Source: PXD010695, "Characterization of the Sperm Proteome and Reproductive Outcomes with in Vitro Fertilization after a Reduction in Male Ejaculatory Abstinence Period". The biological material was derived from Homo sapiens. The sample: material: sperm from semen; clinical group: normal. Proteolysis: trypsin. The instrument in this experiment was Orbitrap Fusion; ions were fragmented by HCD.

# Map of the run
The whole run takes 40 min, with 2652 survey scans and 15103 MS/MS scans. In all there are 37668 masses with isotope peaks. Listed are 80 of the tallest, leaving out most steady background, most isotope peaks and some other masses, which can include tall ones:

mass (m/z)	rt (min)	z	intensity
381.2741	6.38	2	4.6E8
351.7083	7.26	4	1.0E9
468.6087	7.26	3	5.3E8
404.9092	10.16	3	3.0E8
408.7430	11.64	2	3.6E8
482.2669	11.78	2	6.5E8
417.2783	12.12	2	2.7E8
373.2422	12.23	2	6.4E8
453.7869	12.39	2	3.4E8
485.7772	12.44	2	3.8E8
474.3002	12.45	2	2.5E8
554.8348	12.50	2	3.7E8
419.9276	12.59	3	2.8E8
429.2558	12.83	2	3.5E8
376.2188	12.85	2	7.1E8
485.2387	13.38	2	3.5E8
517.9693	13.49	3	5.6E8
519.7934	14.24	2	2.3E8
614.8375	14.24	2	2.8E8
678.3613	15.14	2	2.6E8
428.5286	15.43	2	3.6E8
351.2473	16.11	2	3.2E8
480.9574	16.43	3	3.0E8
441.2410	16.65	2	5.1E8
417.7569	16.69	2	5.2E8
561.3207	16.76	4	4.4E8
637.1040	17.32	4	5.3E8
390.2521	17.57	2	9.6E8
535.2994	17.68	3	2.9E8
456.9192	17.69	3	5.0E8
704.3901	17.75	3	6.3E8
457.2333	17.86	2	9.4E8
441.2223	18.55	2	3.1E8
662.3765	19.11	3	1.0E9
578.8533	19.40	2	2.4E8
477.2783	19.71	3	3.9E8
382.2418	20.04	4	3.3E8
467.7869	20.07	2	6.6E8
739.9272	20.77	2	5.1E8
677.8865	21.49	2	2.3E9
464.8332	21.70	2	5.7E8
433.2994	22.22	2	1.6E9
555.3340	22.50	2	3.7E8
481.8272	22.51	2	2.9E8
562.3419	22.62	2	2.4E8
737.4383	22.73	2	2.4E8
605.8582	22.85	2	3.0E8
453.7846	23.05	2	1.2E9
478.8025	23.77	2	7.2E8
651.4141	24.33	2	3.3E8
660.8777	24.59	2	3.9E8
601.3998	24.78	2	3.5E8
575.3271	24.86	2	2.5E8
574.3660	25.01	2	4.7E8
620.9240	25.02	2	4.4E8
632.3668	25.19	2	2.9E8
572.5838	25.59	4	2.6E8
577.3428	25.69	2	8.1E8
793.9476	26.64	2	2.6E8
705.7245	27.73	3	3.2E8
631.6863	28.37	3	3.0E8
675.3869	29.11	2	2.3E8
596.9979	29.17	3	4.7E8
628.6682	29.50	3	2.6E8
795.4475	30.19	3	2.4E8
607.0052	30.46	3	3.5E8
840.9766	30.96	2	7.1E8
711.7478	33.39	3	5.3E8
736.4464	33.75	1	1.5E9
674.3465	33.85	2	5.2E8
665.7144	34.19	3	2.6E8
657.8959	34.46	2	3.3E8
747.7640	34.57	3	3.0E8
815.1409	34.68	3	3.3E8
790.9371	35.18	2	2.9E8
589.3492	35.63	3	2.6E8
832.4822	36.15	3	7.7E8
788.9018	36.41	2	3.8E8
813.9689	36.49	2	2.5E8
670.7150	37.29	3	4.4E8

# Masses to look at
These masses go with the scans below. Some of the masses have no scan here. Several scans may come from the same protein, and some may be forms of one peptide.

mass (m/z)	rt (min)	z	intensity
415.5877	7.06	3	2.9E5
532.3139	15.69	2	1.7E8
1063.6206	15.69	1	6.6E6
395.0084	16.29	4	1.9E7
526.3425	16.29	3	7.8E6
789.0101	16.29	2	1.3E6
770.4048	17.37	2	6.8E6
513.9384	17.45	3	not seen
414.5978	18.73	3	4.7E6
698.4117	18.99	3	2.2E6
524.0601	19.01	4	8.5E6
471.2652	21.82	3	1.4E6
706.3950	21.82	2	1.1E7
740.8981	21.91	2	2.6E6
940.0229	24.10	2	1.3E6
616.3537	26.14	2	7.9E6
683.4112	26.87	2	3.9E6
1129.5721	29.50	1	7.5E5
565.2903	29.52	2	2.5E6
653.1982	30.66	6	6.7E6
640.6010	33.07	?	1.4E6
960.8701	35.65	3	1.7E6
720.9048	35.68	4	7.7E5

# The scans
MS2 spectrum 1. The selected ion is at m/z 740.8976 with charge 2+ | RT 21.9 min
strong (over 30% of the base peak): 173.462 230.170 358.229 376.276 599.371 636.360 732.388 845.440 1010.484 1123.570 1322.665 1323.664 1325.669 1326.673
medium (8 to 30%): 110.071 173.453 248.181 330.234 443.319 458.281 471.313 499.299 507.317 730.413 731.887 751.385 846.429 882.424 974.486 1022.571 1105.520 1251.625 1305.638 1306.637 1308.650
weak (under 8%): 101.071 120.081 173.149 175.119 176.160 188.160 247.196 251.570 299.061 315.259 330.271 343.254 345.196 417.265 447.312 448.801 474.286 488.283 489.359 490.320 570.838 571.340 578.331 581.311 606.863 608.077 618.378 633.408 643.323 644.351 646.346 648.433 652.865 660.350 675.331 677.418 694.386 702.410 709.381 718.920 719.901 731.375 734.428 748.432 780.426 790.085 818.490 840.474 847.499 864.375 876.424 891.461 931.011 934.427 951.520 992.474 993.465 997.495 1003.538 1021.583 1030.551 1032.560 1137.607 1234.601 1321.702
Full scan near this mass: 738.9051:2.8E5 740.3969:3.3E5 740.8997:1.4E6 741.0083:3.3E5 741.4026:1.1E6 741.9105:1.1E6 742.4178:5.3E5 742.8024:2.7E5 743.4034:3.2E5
Matched peaks: {"376.276": "y1", "507.317": "y2", "636.360": "y3", "751.385": "y4", "882.424": "y5", "1010.484": "y6", "1123.570": "y7", "358.229": "b1", "471.313": "b2", "599.371": "b3", "730.413": "b4", "845.440": "b5", "974.486": "b6", "1105.520": "b7", "992.474": "y6-H2O", "993.465": "y6-NH3", "330.234": "a1", "443.319": "a2", "731.887": "parent-H2O++", "732.388": "parent-NH3++", "101.071": "imm Q", "230.170": "tag ion"}
Candidate peptides: {"[TMT6plex]-QLQMDEMK[TMT6plex]": "very strong"}
Protein: Optineurin (OPTN, Q96CV9)

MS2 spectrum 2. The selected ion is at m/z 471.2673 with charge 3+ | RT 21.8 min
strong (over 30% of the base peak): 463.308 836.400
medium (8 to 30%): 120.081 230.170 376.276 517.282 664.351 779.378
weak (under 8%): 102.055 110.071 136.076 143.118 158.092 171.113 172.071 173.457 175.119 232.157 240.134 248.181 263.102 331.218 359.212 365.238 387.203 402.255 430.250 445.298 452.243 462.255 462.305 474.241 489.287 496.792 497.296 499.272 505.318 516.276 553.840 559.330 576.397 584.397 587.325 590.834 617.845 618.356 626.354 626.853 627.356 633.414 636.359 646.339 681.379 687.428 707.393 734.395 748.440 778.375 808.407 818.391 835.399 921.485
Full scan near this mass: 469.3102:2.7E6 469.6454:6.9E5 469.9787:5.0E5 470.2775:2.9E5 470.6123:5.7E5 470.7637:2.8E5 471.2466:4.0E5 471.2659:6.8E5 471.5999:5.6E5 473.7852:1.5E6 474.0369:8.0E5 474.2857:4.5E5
Matched peaks: {"376.276": "y1", "463.308": "y2", "232.157": "y2++", "576.397": "y3", "633.414": "y4", "748.440": "y5", "359.212": "b1", "430.250": "b2", "517.282": "b3", "664.351": "b4", "779.378": "b5", "836.400": "b6", "445.298": "y2-H2O", "499.272": "b3-H2O", "646.339": "b4-H2O", "818.391": "b6-H2O", "331.218": "a1", "402.255": "a2", "489.287": "a3", "636.359": "a4", "808.407": "a6", "143.118": "GI-CO internal", "171.113": "GI internal", "263.102": "FD internal", "102.055": "imm E", "120.081": "imm F", "230.170": "tag ion"}
Candidate peptides: {"[TMT6plex]-EASFDGISK[TMT6plex]": "very strong"}
Protein: Xaa-Pro dipeptidase (PEPD, P12955)

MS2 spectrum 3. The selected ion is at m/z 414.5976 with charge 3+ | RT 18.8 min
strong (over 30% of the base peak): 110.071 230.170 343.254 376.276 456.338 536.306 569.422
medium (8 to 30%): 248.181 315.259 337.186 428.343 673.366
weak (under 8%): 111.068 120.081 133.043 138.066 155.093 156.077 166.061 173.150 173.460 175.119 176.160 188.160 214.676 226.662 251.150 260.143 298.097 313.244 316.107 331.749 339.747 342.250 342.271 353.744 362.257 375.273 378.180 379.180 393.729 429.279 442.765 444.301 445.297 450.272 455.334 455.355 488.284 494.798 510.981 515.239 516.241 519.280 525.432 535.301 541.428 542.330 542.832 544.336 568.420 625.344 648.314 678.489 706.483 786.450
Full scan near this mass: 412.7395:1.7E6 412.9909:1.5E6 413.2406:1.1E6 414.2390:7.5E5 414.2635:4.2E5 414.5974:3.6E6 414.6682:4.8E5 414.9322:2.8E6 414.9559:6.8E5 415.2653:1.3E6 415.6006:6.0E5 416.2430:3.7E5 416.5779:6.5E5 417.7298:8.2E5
Matched peaks: none made
Candidate peptides: no peptide assigned

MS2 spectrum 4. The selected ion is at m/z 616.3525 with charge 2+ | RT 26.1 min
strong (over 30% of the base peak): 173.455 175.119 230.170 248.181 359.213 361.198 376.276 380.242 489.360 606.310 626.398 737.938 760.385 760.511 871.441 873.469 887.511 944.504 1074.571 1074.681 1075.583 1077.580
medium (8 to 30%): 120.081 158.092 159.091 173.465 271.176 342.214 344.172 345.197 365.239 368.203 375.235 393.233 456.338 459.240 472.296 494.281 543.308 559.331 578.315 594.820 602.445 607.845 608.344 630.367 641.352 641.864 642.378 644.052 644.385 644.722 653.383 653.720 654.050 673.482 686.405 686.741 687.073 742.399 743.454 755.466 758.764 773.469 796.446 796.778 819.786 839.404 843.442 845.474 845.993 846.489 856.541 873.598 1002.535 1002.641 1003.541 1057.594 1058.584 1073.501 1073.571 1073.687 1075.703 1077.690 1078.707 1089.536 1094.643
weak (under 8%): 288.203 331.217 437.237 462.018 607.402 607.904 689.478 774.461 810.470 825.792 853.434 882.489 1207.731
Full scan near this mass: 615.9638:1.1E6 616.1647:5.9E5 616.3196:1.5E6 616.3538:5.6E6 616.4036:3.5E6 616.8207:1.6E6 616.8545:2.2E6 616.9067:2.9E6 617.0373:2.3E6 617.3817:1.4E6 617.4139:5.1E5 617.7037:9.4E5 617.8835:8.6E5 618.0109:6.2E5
Matched peaks: {"175.119": "y1", "288.203": "y2", "626.398": "y6", "773.469": "y7", "887.511": "y8", "345.197": "b1", "459.240": "b2", "606.310": "b3", "760.385": "b5", "873.469": "b6", "944.504": "b7", "1057.594": "b8", "158.092": "y1-NH3", "271.176": "y2-NH3", "342.214": "y3-NH3", "578.315": "a3", "845.474": "a6", "607.845": "parent-NH3++", "120.081": "imm F", "230.170": "tag ion", "608.344": "parent-NH3++ isotope"}
Candidate peptides: {"[TMT6plex]-DNFPGLALR": "very strong"}
Protein: Kelch-like protein 10 (KLHL10, Q6JEL2)
Probably mixed in: [TMT6plex]-EISAILK[TMT6plex], charge 2, m/z 616.41; its peaks: y1 376.276, b2 472.296, y2 489.360, b3 559.331, y3 602.445, b4 630.367, y4 673.482, b5 743.454, y5 760.511, y6 873.598

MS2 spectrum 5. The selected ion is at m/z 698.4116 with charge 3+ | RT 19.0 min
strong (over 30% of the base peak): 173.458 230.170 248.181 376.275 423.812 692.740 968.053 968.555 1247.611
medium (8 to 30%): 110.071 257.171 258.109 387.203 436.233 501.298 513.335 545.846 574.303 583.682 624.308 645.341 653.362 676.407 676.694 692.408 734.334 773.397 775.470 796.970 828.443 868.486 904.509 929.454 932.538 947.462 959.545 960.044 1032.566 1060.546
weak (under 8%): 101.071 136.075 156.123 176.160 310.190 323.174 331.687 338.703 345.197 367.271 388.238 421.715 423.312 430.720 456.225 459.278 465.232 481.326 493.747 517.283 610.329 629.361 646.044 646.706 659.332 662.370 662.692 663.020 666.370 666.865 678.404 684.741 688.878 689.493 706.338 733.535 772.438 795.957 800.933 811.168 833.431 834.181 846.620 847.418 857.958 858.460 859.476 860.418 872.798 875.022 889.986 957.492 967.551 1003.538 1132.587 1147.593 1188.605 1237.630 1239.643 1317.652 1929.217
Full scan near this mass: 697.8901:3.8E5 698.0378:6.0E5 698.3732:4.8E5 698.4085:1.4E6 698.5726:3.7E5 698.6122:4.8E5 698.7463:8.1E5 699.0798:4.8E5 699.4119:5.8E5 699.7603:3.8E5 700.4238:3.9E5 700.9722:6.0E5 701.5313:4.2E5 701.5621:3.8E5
Matched peaks: {"376.275": "y1", "733.535": "y2", "367.271": "y2++", "846.620": "y3", "423.812": "y3++", "481.326": "y4++", "545.846": "y5++", "796.970": "y9++", "875.022": "y10++", "583.682": "y10+++", "345.197": "b1", "501.298": "b2", "1003.538": "b6", "1132.587": "b7", "1247.611": "b8", "624.308": "b8++", "859.476": "b10++", "692.408": "parent-H2O+++", "692.740": "parent-NH3+++", "136.075": "imm Y", "230.170": "tag ion"}
Candidate peptides: {"[TMT6plex]-DRPIYEEDLK[TMT6plex]K[TMT6plex]": "very strong"}
Protein: Mucin-2 (MUC2, Q02817)

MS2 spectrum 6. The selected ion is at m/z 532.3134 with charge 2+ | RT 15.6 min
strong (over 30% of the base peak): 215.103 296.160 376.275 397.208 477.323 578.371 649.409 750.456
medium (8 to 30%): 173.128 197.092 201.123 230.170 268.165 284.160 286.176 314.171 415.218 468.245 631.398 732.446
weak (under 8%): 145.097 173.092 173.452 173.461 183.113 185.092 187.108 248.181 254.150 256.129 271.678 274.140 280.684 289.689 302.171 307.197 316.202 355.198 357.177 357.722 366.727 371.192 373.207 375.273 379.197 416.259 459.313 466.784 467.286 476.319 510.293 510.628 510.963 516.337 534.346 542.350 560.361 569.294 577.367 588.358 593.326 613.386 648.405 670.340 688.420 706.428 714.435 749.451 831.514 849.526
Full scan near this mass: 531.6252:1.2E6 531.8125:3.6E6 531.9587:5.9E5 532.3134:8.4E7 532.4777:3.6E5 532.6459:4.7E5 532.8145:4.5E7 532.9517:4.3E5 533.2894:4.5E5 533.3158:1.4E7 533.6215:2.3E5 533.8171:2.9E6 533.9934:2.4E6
Matched peaks: {"376.275": "y1", "477.323": "y2", "578.371": "y3", "649.409": "y4", "750.456": "y5", "849.526": "y6", "215.103": "b2", "314.171": "b3", "415.218": "b4", "459.313": "y2-H2O", "560.361": "y3-H2O", "631.398": "y4-H2O", "316.202": "y4-H2O++", "732.446": "y5-H2O", "366.727": "y5-H2O++", "831.514": "y6-H2O", "416.259": "y6-H2O++", "466.784": "y7-H2O++", "197.092": "b2-H2O", "296.160": "b3-H2O", "397.208": "b4-H2O", "468.245": "b5-H2O", "569.294": "b6-H2O", "670.340": "b7-H2O", "187.108": "a2", "286.176": "a3", "145.097": "TA-CO internal", "173.092": "TA internal", "173.128": "TV-CO internal", "183.113": "TV-H2O internal", "201.123": "TV internal", "256.129": "TAT-H2O internal", "274.140": "TAT internal", "284.160": "TVT-H2O internal", "302.171": "TVT internal", "373.207": "TVTA internal", "230.170": "tag ion"}
Candidate peptides: {"[Acetyl]-ATVTATTK[TMT6plex]": "very strong"}
Protein: RuvB-like 2 (RUVBL2, Q9Y230)

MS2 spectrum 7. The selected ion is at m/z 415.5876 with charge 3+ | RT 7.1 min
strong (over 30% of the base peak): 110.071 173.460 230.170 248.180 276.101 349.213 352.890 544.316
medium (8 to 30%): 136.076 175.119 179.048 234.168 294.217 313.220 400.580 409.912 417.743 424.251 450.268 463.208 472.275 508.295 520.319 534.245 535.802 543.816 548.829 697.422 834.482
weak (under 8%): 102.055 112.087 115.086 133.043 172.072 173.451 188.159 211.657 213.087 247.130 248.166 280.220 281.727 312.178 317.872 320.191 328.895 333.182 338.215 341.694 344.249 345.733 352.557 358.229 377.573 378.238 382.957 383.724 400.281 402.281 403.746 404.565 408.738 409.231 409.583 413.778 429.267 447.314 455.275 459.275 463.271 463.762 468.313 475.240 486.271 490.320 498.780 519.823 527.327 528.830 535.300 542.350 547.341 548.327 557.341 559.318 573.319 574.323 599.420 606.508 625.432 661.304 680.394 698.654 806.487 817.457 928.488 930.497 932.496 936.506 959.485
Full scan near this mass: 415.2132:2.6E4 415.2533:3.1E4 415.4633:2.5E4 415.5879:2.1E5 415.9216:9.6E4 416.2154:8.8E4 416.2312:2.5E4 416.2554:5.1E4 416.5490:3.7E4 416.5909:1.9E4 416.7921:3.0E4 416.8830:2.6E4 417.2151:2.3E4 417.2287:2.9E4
Matched peaks: none made
Candidate peptides: no peptide assigned

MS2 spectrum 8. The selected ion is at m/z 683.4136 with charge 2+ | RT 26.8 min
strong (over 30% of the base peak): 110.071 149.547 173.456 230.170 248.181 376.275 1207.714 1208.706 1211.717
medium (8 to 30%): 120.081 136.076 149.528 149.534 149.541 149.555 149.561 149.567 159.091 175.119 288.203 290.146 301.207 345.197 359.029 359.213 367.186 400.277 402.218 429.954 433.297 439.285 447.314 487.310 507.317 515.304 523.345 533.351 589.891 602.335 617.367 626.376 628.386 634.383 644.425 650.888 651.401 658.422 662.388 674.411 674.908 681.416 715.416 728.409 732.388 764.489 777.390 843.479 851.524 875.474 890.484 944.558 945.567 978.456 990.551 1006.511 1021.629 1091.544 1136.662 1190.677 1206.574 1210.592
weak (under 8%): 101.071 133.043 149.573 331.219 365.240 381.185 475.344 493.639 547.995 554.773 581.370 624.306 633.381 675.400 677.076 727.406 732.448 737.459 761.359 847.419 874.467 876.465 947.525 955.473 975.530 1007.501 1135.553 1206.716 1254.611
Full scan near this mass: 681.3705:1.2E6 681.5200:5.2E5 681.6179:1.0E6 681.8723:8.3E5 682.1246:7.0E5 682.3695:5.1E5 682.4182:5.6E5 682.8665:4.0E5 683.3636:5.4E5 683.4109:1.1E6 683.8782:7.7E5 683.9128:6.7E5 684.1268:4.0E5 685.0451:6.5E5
Matched peaks: {"376.275": "y1", "523.345": "y2", "651.401": "y3", "764.489": "y4", "851.524": "y5", "1021.629": "y7", "345.197": "b1", "402.218": "b2", "515.304": "b3", "602.335": "b4", "715.416": "b5", "843.479": "b6", "990.551": "b7", "634.383": "y3-NH3", "487.310": "a3", "674.411": "parent-H2O++", "101.071": "imm Q", "120.081": "imm F", "230.170": "tag ion", "674.908": "parent-H2O++ isotope"}
Candidate peptides: {"[TMT6plex]-DGLSLQFK[TMT6plex]": "very strong"}
Protein: Ral GTPase-activating protein subunit alpha-1 (RALGAPA1, Q6GYQ0)

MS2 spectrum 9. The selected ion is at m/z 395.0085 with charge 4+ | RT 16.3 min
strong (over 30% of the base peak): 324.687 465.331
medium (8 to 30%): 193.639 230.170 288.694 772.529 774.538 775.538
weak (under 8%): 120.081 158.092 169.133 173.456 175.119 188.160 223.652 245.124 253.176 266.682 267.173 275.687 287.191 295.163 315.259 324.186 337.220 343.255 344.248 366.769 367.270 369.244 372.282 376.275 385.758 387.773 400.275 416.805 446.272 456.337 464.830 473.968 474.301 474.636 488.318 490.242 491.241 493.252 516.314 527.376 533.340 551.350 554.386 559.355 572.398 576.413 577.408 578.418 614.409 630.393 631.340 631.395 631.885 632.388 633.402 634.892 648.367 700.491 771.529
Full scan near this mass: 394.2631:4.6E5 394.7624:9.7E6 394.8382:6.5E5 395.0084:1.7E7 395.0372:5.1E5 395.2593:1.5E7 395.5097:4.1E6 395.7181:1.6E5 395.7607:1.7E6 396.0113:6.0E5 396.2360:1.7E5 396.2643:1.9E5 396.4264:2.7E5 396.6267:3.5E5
Matched peaks: {"376.275": "y1", "367.270": "y2++", "416.805": "y3++", "465.331": "y4++", "193.639": "b1++", "533.340": "b2", "267.173": "b2++", "648.367": "b3", "324.687": "b3++", "516.314": "b2-NH3", "631.340": "b3-NH3", "554.386": "PVK[TMT6plex] internal", "120.081": "imm F", "230.170": "tag ion"}
Candidate peptides: {"[TMT6plex]-RFDPVK[TMT6plex]K[TMT6plex]": "very strong"}
Protein: Kelch-like protein 10 (KLHL10, Q6JEL2)

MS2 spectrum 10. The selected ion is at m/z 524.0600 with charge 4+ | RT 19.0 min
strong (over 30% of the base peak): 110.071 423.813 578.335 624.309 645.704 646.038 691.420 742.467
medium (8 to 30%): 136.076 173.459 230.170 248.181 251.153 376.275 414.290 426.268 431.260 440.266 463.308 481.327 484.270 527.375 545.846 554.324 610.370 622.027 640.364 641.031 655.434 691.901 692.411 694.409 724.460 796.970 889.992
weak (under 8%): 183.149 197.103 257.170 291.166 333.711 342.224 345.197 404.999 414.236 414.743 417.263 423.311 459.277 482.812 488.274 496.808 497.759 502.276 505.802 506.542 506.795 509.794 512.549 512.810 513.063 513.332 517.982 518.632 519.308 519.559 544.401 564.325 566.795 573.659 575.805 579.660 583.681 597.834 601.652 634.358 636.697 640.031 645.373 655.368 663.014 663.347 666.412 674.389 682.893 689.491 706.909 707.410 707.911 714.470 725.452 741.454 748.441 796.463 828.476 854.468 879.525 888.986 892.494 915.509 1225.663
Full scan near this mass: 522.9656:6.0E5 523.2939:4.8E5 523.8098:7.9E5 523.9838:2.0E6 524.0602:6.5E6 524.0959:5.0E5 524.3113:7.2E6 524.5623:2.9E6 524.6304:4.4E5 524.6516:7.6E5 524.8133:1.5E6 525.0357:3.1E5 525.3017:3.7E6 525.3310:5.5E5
Same neutral mass as scan 5, at another charge and at about the same time. The peaks in common include scan 5's b1, b8++, y1, y3++, y4++, y5++, y9++ and y10+++.
Matched peaks: {"376.275": "y1", "423.813": "y3++", "481.327": "y4++", "545.846": "y5++", "610.370": "y6++", "691.901": "y7++", "748.441": "y8++", "796.970": "y9++", "583.681": "y10+++", "345.197": "b1", "251.153": "b2++", "502.276": "b6++", "566.795": "b7++", "624.309": "b8++", "682.893": "y7-H2O++", "484.270": "b2-NH3", "291.166": "b3-NH3++", "694.409": "b4-NH3", "519.559": "parent-H2O++++", "136.076": "imm Y", "230.170": "tag ion"}
Candidate peptides: {"[TMT6plex]-DRPIYEEDLK[TMT6plex]K[TMT6plex]": "very strong"}
Protein: Mucin-2 (MUC2, Q02817)
Probably mixed in: [TMT6plex]-AILQSHIDSK[TMT6plex], charge 3, m/z 523.98; its peaks: b2 414.290, y2 463.308, b3 527.375, y3 578.335, b4 655.434, y4 691.420, b5 742.467, y5 828.476, b6 879.525, y6 915.509

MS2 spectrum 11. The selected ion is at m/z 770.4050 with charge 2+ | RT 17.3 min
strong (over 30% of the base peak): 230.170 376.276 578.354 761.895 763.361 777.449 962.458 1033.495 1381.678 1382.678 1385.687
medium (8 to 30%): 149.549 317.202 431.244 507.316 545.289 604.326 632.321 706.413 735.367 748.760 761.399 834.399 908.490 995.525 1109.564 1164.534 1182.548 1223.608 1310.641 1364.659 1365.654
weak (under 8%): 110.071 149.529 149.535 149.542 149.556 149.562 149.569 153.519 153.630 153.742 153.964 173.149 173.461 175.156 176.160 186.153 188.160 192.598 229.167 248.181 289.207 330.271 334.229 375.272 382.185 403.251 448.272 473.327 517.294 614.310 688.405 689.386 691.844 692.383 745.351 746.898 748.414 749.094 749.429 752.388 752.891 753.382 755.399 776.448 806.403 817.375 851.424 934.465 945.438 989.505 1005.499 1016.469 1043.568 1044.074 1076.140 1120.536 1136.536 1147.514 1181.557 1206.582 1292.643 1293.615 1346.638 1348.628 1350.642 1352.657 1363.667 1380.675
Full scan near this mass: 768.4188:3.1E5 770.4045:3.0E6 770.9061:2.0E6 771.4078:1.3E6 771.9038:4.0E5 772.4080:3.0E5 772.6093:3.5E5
Matched peaks: {"376.276": "y1", "507.316": "y2", "578.354": "y3", "706.413": "y4", "777.449": "y5", "908.490": "y6", "995.525": "y7", "1109.564": "y8", "1223.608": "y9", "317.202": "b1", "431.244": "b2", "545.289": "b3", "632.321": "b4", "763.361": "b5", "834.399": "b6", "962.458": "b7", "1033.495": "b8", "1164.534": "b9", "688.405": "y4-H2O", "689.386": "y4-NH3", "1206.582": "y9-NH3", "614.310": "b4-H2O", "745.351": "b5-H2O", "817.375": "b6-NH3", "945.438": "b7-NH3", "1016.469": "b8-NH3", "1147.514": "b9-NH3", "289.207": "a1", "403.251": "a2", "517.294": "a3", "604.326": "a4", "735.367": "a5", "806.403": "a6", "934.465": "a7", "1005.499": "a8", "1136.536": "a9", "761.399": "parent-H2O++", "761.895": "parent-NH3++", "230.170": "tag ion"}
Candidate peptides: {"[TMT6plex]-SNNSMAQAMK[TMT6plex]": "very strong"}
Protein: Charged multivesicular body protein 2a (CHMP2A, O43633)

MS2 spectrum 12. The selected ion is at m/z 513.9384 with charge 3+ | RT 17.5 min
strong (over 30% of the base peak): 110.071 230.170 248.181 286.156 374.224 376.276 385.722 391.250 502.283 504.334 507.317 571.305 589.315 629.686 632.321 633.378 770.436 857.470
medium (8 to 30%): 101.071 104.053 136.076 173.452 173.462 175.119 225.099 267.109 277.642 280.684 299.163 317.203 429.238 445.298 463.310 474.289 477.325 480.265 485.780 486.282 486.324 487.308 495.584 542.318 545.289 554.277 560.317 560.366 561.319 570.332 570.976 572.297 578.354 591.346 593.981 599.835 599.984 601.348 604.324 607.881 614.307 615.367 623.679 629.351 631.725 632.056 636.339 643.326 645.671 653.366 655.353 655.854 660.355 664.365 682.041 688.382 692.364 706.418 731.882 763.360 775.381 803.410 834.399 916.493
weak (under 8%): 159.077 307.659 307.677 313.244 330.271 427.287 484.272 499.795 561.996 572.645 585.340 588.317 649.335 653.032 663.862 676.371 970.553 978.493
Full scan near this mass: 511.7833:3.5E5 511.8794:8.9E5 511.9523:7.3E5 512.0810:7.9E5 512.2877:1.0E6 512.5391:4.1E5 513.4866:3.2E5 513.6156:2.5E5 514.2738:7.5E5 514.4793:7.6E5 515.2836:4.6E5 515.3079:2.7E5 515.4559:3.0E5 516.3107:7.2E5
The same neutral mass as scan 11, at another charge and at about the same time. Shared peaks include that scan's b3, b4, b5, b6, y1, y2, y3 and y4.
Matched peaks: {"376.276": "y1", "507.317": "y2", "578.354": "y3", "706.418": "y4", "317.203": "b1", "545.289": "b3", "632.321": "b4", "763.360": "b5", "834.399": "b6", "978.493": "y7-NH3", "614.307": "b4-H2O", "604.324": "a4", "101.071": "imm Q", "104.053": "imm M", "230.170": "tag ion"}
Candidate peptides: {"[TMT6plex]-SNNSMAQAMK[TMT6plex]": "very strong"}
Protein: Charged multivesicular body protein 2a (CHMP2A, O43633)

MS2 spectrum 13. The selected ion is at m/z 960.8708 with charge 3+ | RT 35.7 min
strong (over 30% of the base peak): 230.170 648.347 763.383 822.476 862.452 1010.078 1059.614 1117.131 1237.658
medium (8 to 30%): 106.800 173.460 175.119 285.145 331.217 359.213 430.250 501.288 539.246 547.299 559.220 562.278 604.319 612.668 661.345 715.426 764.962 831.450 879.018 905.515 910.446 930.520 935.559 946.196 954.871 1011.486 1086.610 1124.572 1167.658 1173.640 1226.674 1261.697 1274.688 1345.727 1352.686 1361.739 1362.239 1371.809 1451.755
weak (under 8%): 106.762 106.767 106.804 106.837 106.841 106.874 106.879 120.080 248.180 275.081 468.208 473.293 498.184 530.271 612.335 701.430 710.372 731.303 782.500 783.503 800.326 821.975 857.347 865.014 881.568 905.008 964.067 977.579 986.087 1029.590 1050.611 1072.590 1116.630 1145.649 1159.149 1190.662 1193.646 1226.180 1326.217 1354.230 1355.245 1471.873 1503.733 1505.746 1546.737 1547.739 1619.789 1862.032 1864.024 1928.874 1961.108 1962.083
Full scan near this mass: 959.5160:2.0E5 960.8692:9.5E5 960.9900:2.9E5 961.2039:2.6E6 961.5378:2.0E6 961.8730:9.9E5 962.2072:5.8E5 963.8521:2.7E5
Matched peaks: {"175.119": "y1", "547.299": "y5", "910.446": "y8", "1011.486": "y9", "1124.572": "y10", "1237.658": "y11", "1352.686": "y12", "1451.755": "y13", "905.008": "y14++", "1010.078": "y16++", "1190.662": "y19++", "1226.180": "y20++", "1261.697": "y21++", "359.213": "b1", "430.250": "b2", "501.288": "b3", "763.383": "b5", "862.452": "b6", "1072.590": "b8", "715.426": "b9++", "764.962": "b10++", "822.476": "b11++", "879.018": "b12++", "935.559": "b13++", "986.087": "b14++", "1059.614": "b15++", "1117.131": "b16++", "1167.658": "b17++", "530.271": "y5-NH3", "1050.611": "b15-H2O++", "1159.149": "b17-NH3++", "331.217": "a1", "473.293": "a3", "954.871": "parent-H2O+++", "782.500": "PLK[TMT6plex]VD internal", "120.080": "imm F", "230.170": "tag ion", "905.515": "y14++ isotope", "1226.674": "y20++ isotope"}
Candidate peptides: {"[TMT6plex]-EAAFDVPLK[TMT6plex]VDLITFDTPFAGR": "very strong"}
Protein: Biotinidase (BTD, P43251)

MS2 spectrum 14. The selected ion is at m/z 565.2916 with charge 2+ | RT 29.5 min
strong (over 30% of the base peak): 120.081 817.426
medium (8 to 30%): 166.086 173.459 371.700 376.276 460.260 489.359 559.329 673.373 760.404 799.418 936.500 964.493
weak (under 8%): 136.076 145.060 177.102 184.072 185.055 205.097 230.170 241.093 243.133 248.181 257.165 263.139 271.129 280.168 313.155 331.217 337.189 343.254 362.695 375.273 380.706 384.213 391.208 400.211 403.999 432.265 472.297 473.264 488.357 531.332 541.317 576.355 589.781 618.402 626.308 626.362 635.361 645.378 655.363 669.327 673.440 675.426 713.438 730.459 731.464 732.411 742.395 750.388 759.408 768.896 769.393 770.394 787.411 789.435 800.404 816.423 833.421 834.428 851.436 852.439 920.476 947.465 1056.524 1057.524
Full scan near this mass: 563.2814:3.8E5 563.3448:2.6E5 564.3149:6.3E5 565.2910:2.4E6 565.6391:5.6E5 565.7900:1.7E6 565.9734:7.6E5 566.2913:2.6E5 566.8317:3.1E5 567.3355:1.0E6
Matched peaks: {"166.086": "y1", "313.155": "y2", "331.217": "b1", "460.260": "b2", "559.329": "b3", "673.373": "b4", "760.404": "b5", "817.426": "b6", "964.493": "b7", "541.317": "b3-H2O", "655.363": "b4-H2O", "742.395": "b5-H2O", "799.418": "b6-H2O", "800.404": "b6-NH3", "947.465": "b7-NH3", "432.265": "a2", "531.332": "a3", "645.378": "a4", "732.411": "a5", "789.435": "a6", "936.500": "a7", "145.060": "SG internal", "177.102": "GF-CO internal", "205.097": "GF internal", "120.081": "imm F", "230.170": "tag ion"}
Candidate peptides: {"[TMT6plex]-TEVNSGFF": "very strong"}
Protein: T-complex protein 1 subunit zeta (CCT6A, P40227) (or a close relative)

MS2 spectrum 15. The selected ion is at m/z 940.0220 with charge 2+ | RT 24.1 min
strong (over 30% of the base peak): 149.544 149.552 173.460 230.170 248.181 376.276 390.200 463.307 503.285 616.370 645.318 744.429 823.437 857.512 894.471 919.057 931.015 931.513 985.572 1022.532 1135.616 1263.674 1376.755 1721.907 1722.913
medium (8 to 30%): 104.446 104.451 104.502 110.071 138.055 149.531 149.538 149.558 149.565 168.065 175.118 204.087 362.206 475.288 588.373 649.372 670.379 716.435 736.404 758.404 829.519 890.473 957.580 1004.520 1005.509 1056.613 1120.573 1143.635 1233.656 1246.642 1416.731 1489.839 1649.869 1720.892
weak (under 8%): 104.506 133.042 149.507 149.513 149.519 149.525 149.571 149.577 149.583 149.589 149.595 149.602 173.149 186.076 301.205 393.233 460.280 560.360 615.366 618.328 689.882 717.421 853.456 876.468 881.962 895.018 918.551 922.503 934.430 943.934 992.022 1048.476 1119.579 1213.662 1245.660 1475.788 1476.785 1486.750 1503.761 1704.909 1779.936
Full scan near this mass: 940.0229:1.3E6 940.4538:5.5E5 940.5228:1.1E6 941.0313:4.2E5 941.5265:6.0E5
Matched peaks: {"376.276": "y1", "463.307": "y2", "649.372": "y4", "736.404": "y5", "823.437": "y6", "894.471": "y7", "1022.532": "y8", "1135.616": "y9", "1263.674": "y10", "1376.755": "y11", "1489.839": "y12", "390.200": "b1", "503.285": "b2", "616.370": "b3", "744.429": "b4", "857.512": "b5", "985.572": "b6", "1056.613": "b7", "1143.635": "b8", "1416.731": "b11", "1503.761": "b12", "876.468": "y7-H2O", "1004.520": "y8-H2O", "1005.509": "y8-NH3", "1245.660": "y10-H2O", "1246.642": "y10-NH3", "1486.750": "b12-NH3", "362.206": "a1", "475.288": "a2", "588.373": "a3", "716.435": "a4", "829.519": "a5", "957.580": "a6", "931.015": "parent-H2O++", "931.513": "parent-NH3++", "133.042": "imm C(cam)", "230.170": "tag ion"}
Candidate peptides: {"[TMT6plex]-C[Carbamidomethyl]LLQIQASSGESK[TMT6plex]": "very strong"}
Protein: Mitochondrial carnitine/acylcarnitine carrier protein (SLC25A20, O43772)

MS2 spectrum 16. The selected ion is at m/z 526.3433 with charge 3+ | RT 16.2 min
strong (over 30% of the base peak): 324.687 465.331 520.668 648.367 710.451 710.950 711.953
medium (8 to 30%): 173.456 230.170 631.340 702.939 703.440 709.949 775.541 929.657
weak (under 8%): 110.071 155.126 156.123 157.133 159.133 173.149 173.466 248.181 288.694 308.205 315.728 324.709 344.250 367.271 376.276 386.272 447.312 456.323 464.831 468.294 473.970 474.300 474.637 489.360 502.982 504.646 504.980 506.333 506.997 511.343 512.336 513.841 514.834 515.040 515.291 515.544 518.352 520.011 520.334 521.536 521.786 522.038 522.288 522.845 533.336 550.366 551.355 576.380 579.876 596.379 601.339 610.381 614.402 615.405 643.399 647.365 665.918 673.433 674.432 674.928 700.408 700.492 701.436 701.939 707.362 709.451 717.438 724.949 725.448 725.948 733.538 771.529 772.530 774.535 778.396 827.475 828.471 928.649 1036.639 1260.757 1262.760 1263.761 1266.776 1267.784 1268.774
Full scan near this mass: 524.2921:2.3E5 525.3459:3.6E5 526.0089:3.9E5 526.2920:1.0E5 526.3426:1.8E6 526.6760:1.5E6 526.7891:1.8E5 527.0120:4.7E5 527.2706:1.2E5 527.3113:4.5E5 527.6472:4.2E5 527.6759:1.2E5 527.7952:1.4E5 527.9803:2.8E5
The same neutral mass as scan 9, in a different charge state and at about the same time. Shared peaks include that scan's b2, b3, b3++, y1, y2++ and y4++.
Matched peaks: {"376.276": "y1", "733.538": "y2", "367.271": "y2++", "929.657": "y4", "465.331": "y4++", "522.845": "y5++", "596.379": "y6++", "386.272": "b1", "533.336": "b2", "648.367": "b3", "324.687": "b3++", "513.841": "y5-H2O++", "631.340": "b3-NH3", "520.334": "parent-H2O+++", "520.668": "parent-NH3+++", "230.170": "tag ion"}
Candidate peptides: {"[TMT6plex]-RFDPVK[TMT6plex]K[TMT6plex]": "strong"}
Protein: Kelch-like protein 10 (KLHL10, Q6JEL2)

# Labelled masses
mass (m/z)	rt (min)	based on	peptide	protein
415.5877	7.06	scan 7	unknown	-
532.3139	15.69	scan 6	[Acetyl]-ATVTATTK[TMT6plex]	RUVBL2
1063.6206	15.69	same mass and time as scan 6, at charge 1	[Acetyl]-ATVTATTK[TMT6plex]	RUVBL2
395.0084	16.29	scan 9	[TMT6plex]-RFDPVK[TMT6plex]K[TMT6plex]	KLHL10
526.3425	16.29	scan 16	[TMT6plex]-RFDPVK[TMT6plex]K[TMT6plex]	KLHL10
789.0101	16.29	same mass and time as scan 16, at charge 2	[TMT6plex]-RFDPVK[TMT6plex]K[TMT6plex]	KLHL10
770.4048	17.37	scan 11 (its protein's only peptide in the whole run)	[TMT6plex]-SNNSMAQAMK[TMT6plex]	CHMP2A (rests on one peptide)
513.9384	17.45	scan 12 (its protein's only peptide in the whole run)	[TMT6plex]-SNNSMAQAMK[TMT6plex]	CHMP2A (rests on one peptide)
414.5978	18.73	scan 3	unknown	-
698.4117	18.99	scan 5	[TMT6plex]-DRPIYEEDLK[TMT6plex]K[TMT6plex]	MUC2
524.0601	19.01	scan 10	[TMT6plex]-DRPIYEEDLK[TMT6plex]K[TMT6plex]	MUC2
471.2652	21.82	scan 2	[TMT6plex]-EASFDGISK[TMT6plex]	PEPD
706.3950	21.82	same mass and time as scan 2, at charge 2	[TMT6plex]-EASFDGISK[TMT6plex]	PEPD
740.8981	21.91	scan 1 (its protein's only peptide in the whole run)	[TMT6plex]-QLQMDEMK[TMT6plex]	OPTN (rests on one peptide)
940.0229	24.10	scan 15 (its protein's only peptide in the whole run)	[TMT6plex]-C[Carbamidomethyl]LLQIQASSGESK[TMT6plex]	SLC25A20 (rests on one peptide)
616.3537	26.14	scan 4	[TMT6plex]-DNFPGLALR	KLHL10
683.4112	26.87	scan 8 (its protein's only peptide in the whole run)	[TMT6plex]-DGLSLQFK[TMT6plex]	RALGAPA1 (rests on one peptide)
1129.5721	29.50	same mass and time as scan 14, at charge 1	[TMT6plex]-TEVNSGFF	CCT6A (or a close relative)
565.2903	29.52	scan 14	[TMT6plex]-TEVNSGFF	CCT6A (or a close relative)
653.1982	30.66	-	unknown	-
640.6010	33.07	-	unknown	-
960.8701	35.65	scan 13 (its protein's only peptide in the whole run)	[TMT6plex]-EAAFDVPLK[TMT6plex]VDLITFDTPFAGR	BTD (rests on one peptide)
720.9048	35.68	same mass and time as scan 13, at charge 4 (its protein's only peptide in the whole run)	[TMT6plex]-EAAFDVPLK[TMT6plex]VDLITFDTPFAGR	BTD (rests on one peptide)

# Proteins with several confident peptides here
- Scans 4, 9 and 16: 2 peptides of Kelch-like protein 10 (KLHL10, Q6JEL2). These scans cover residues 358-364 and 586-594 of its 608 residues.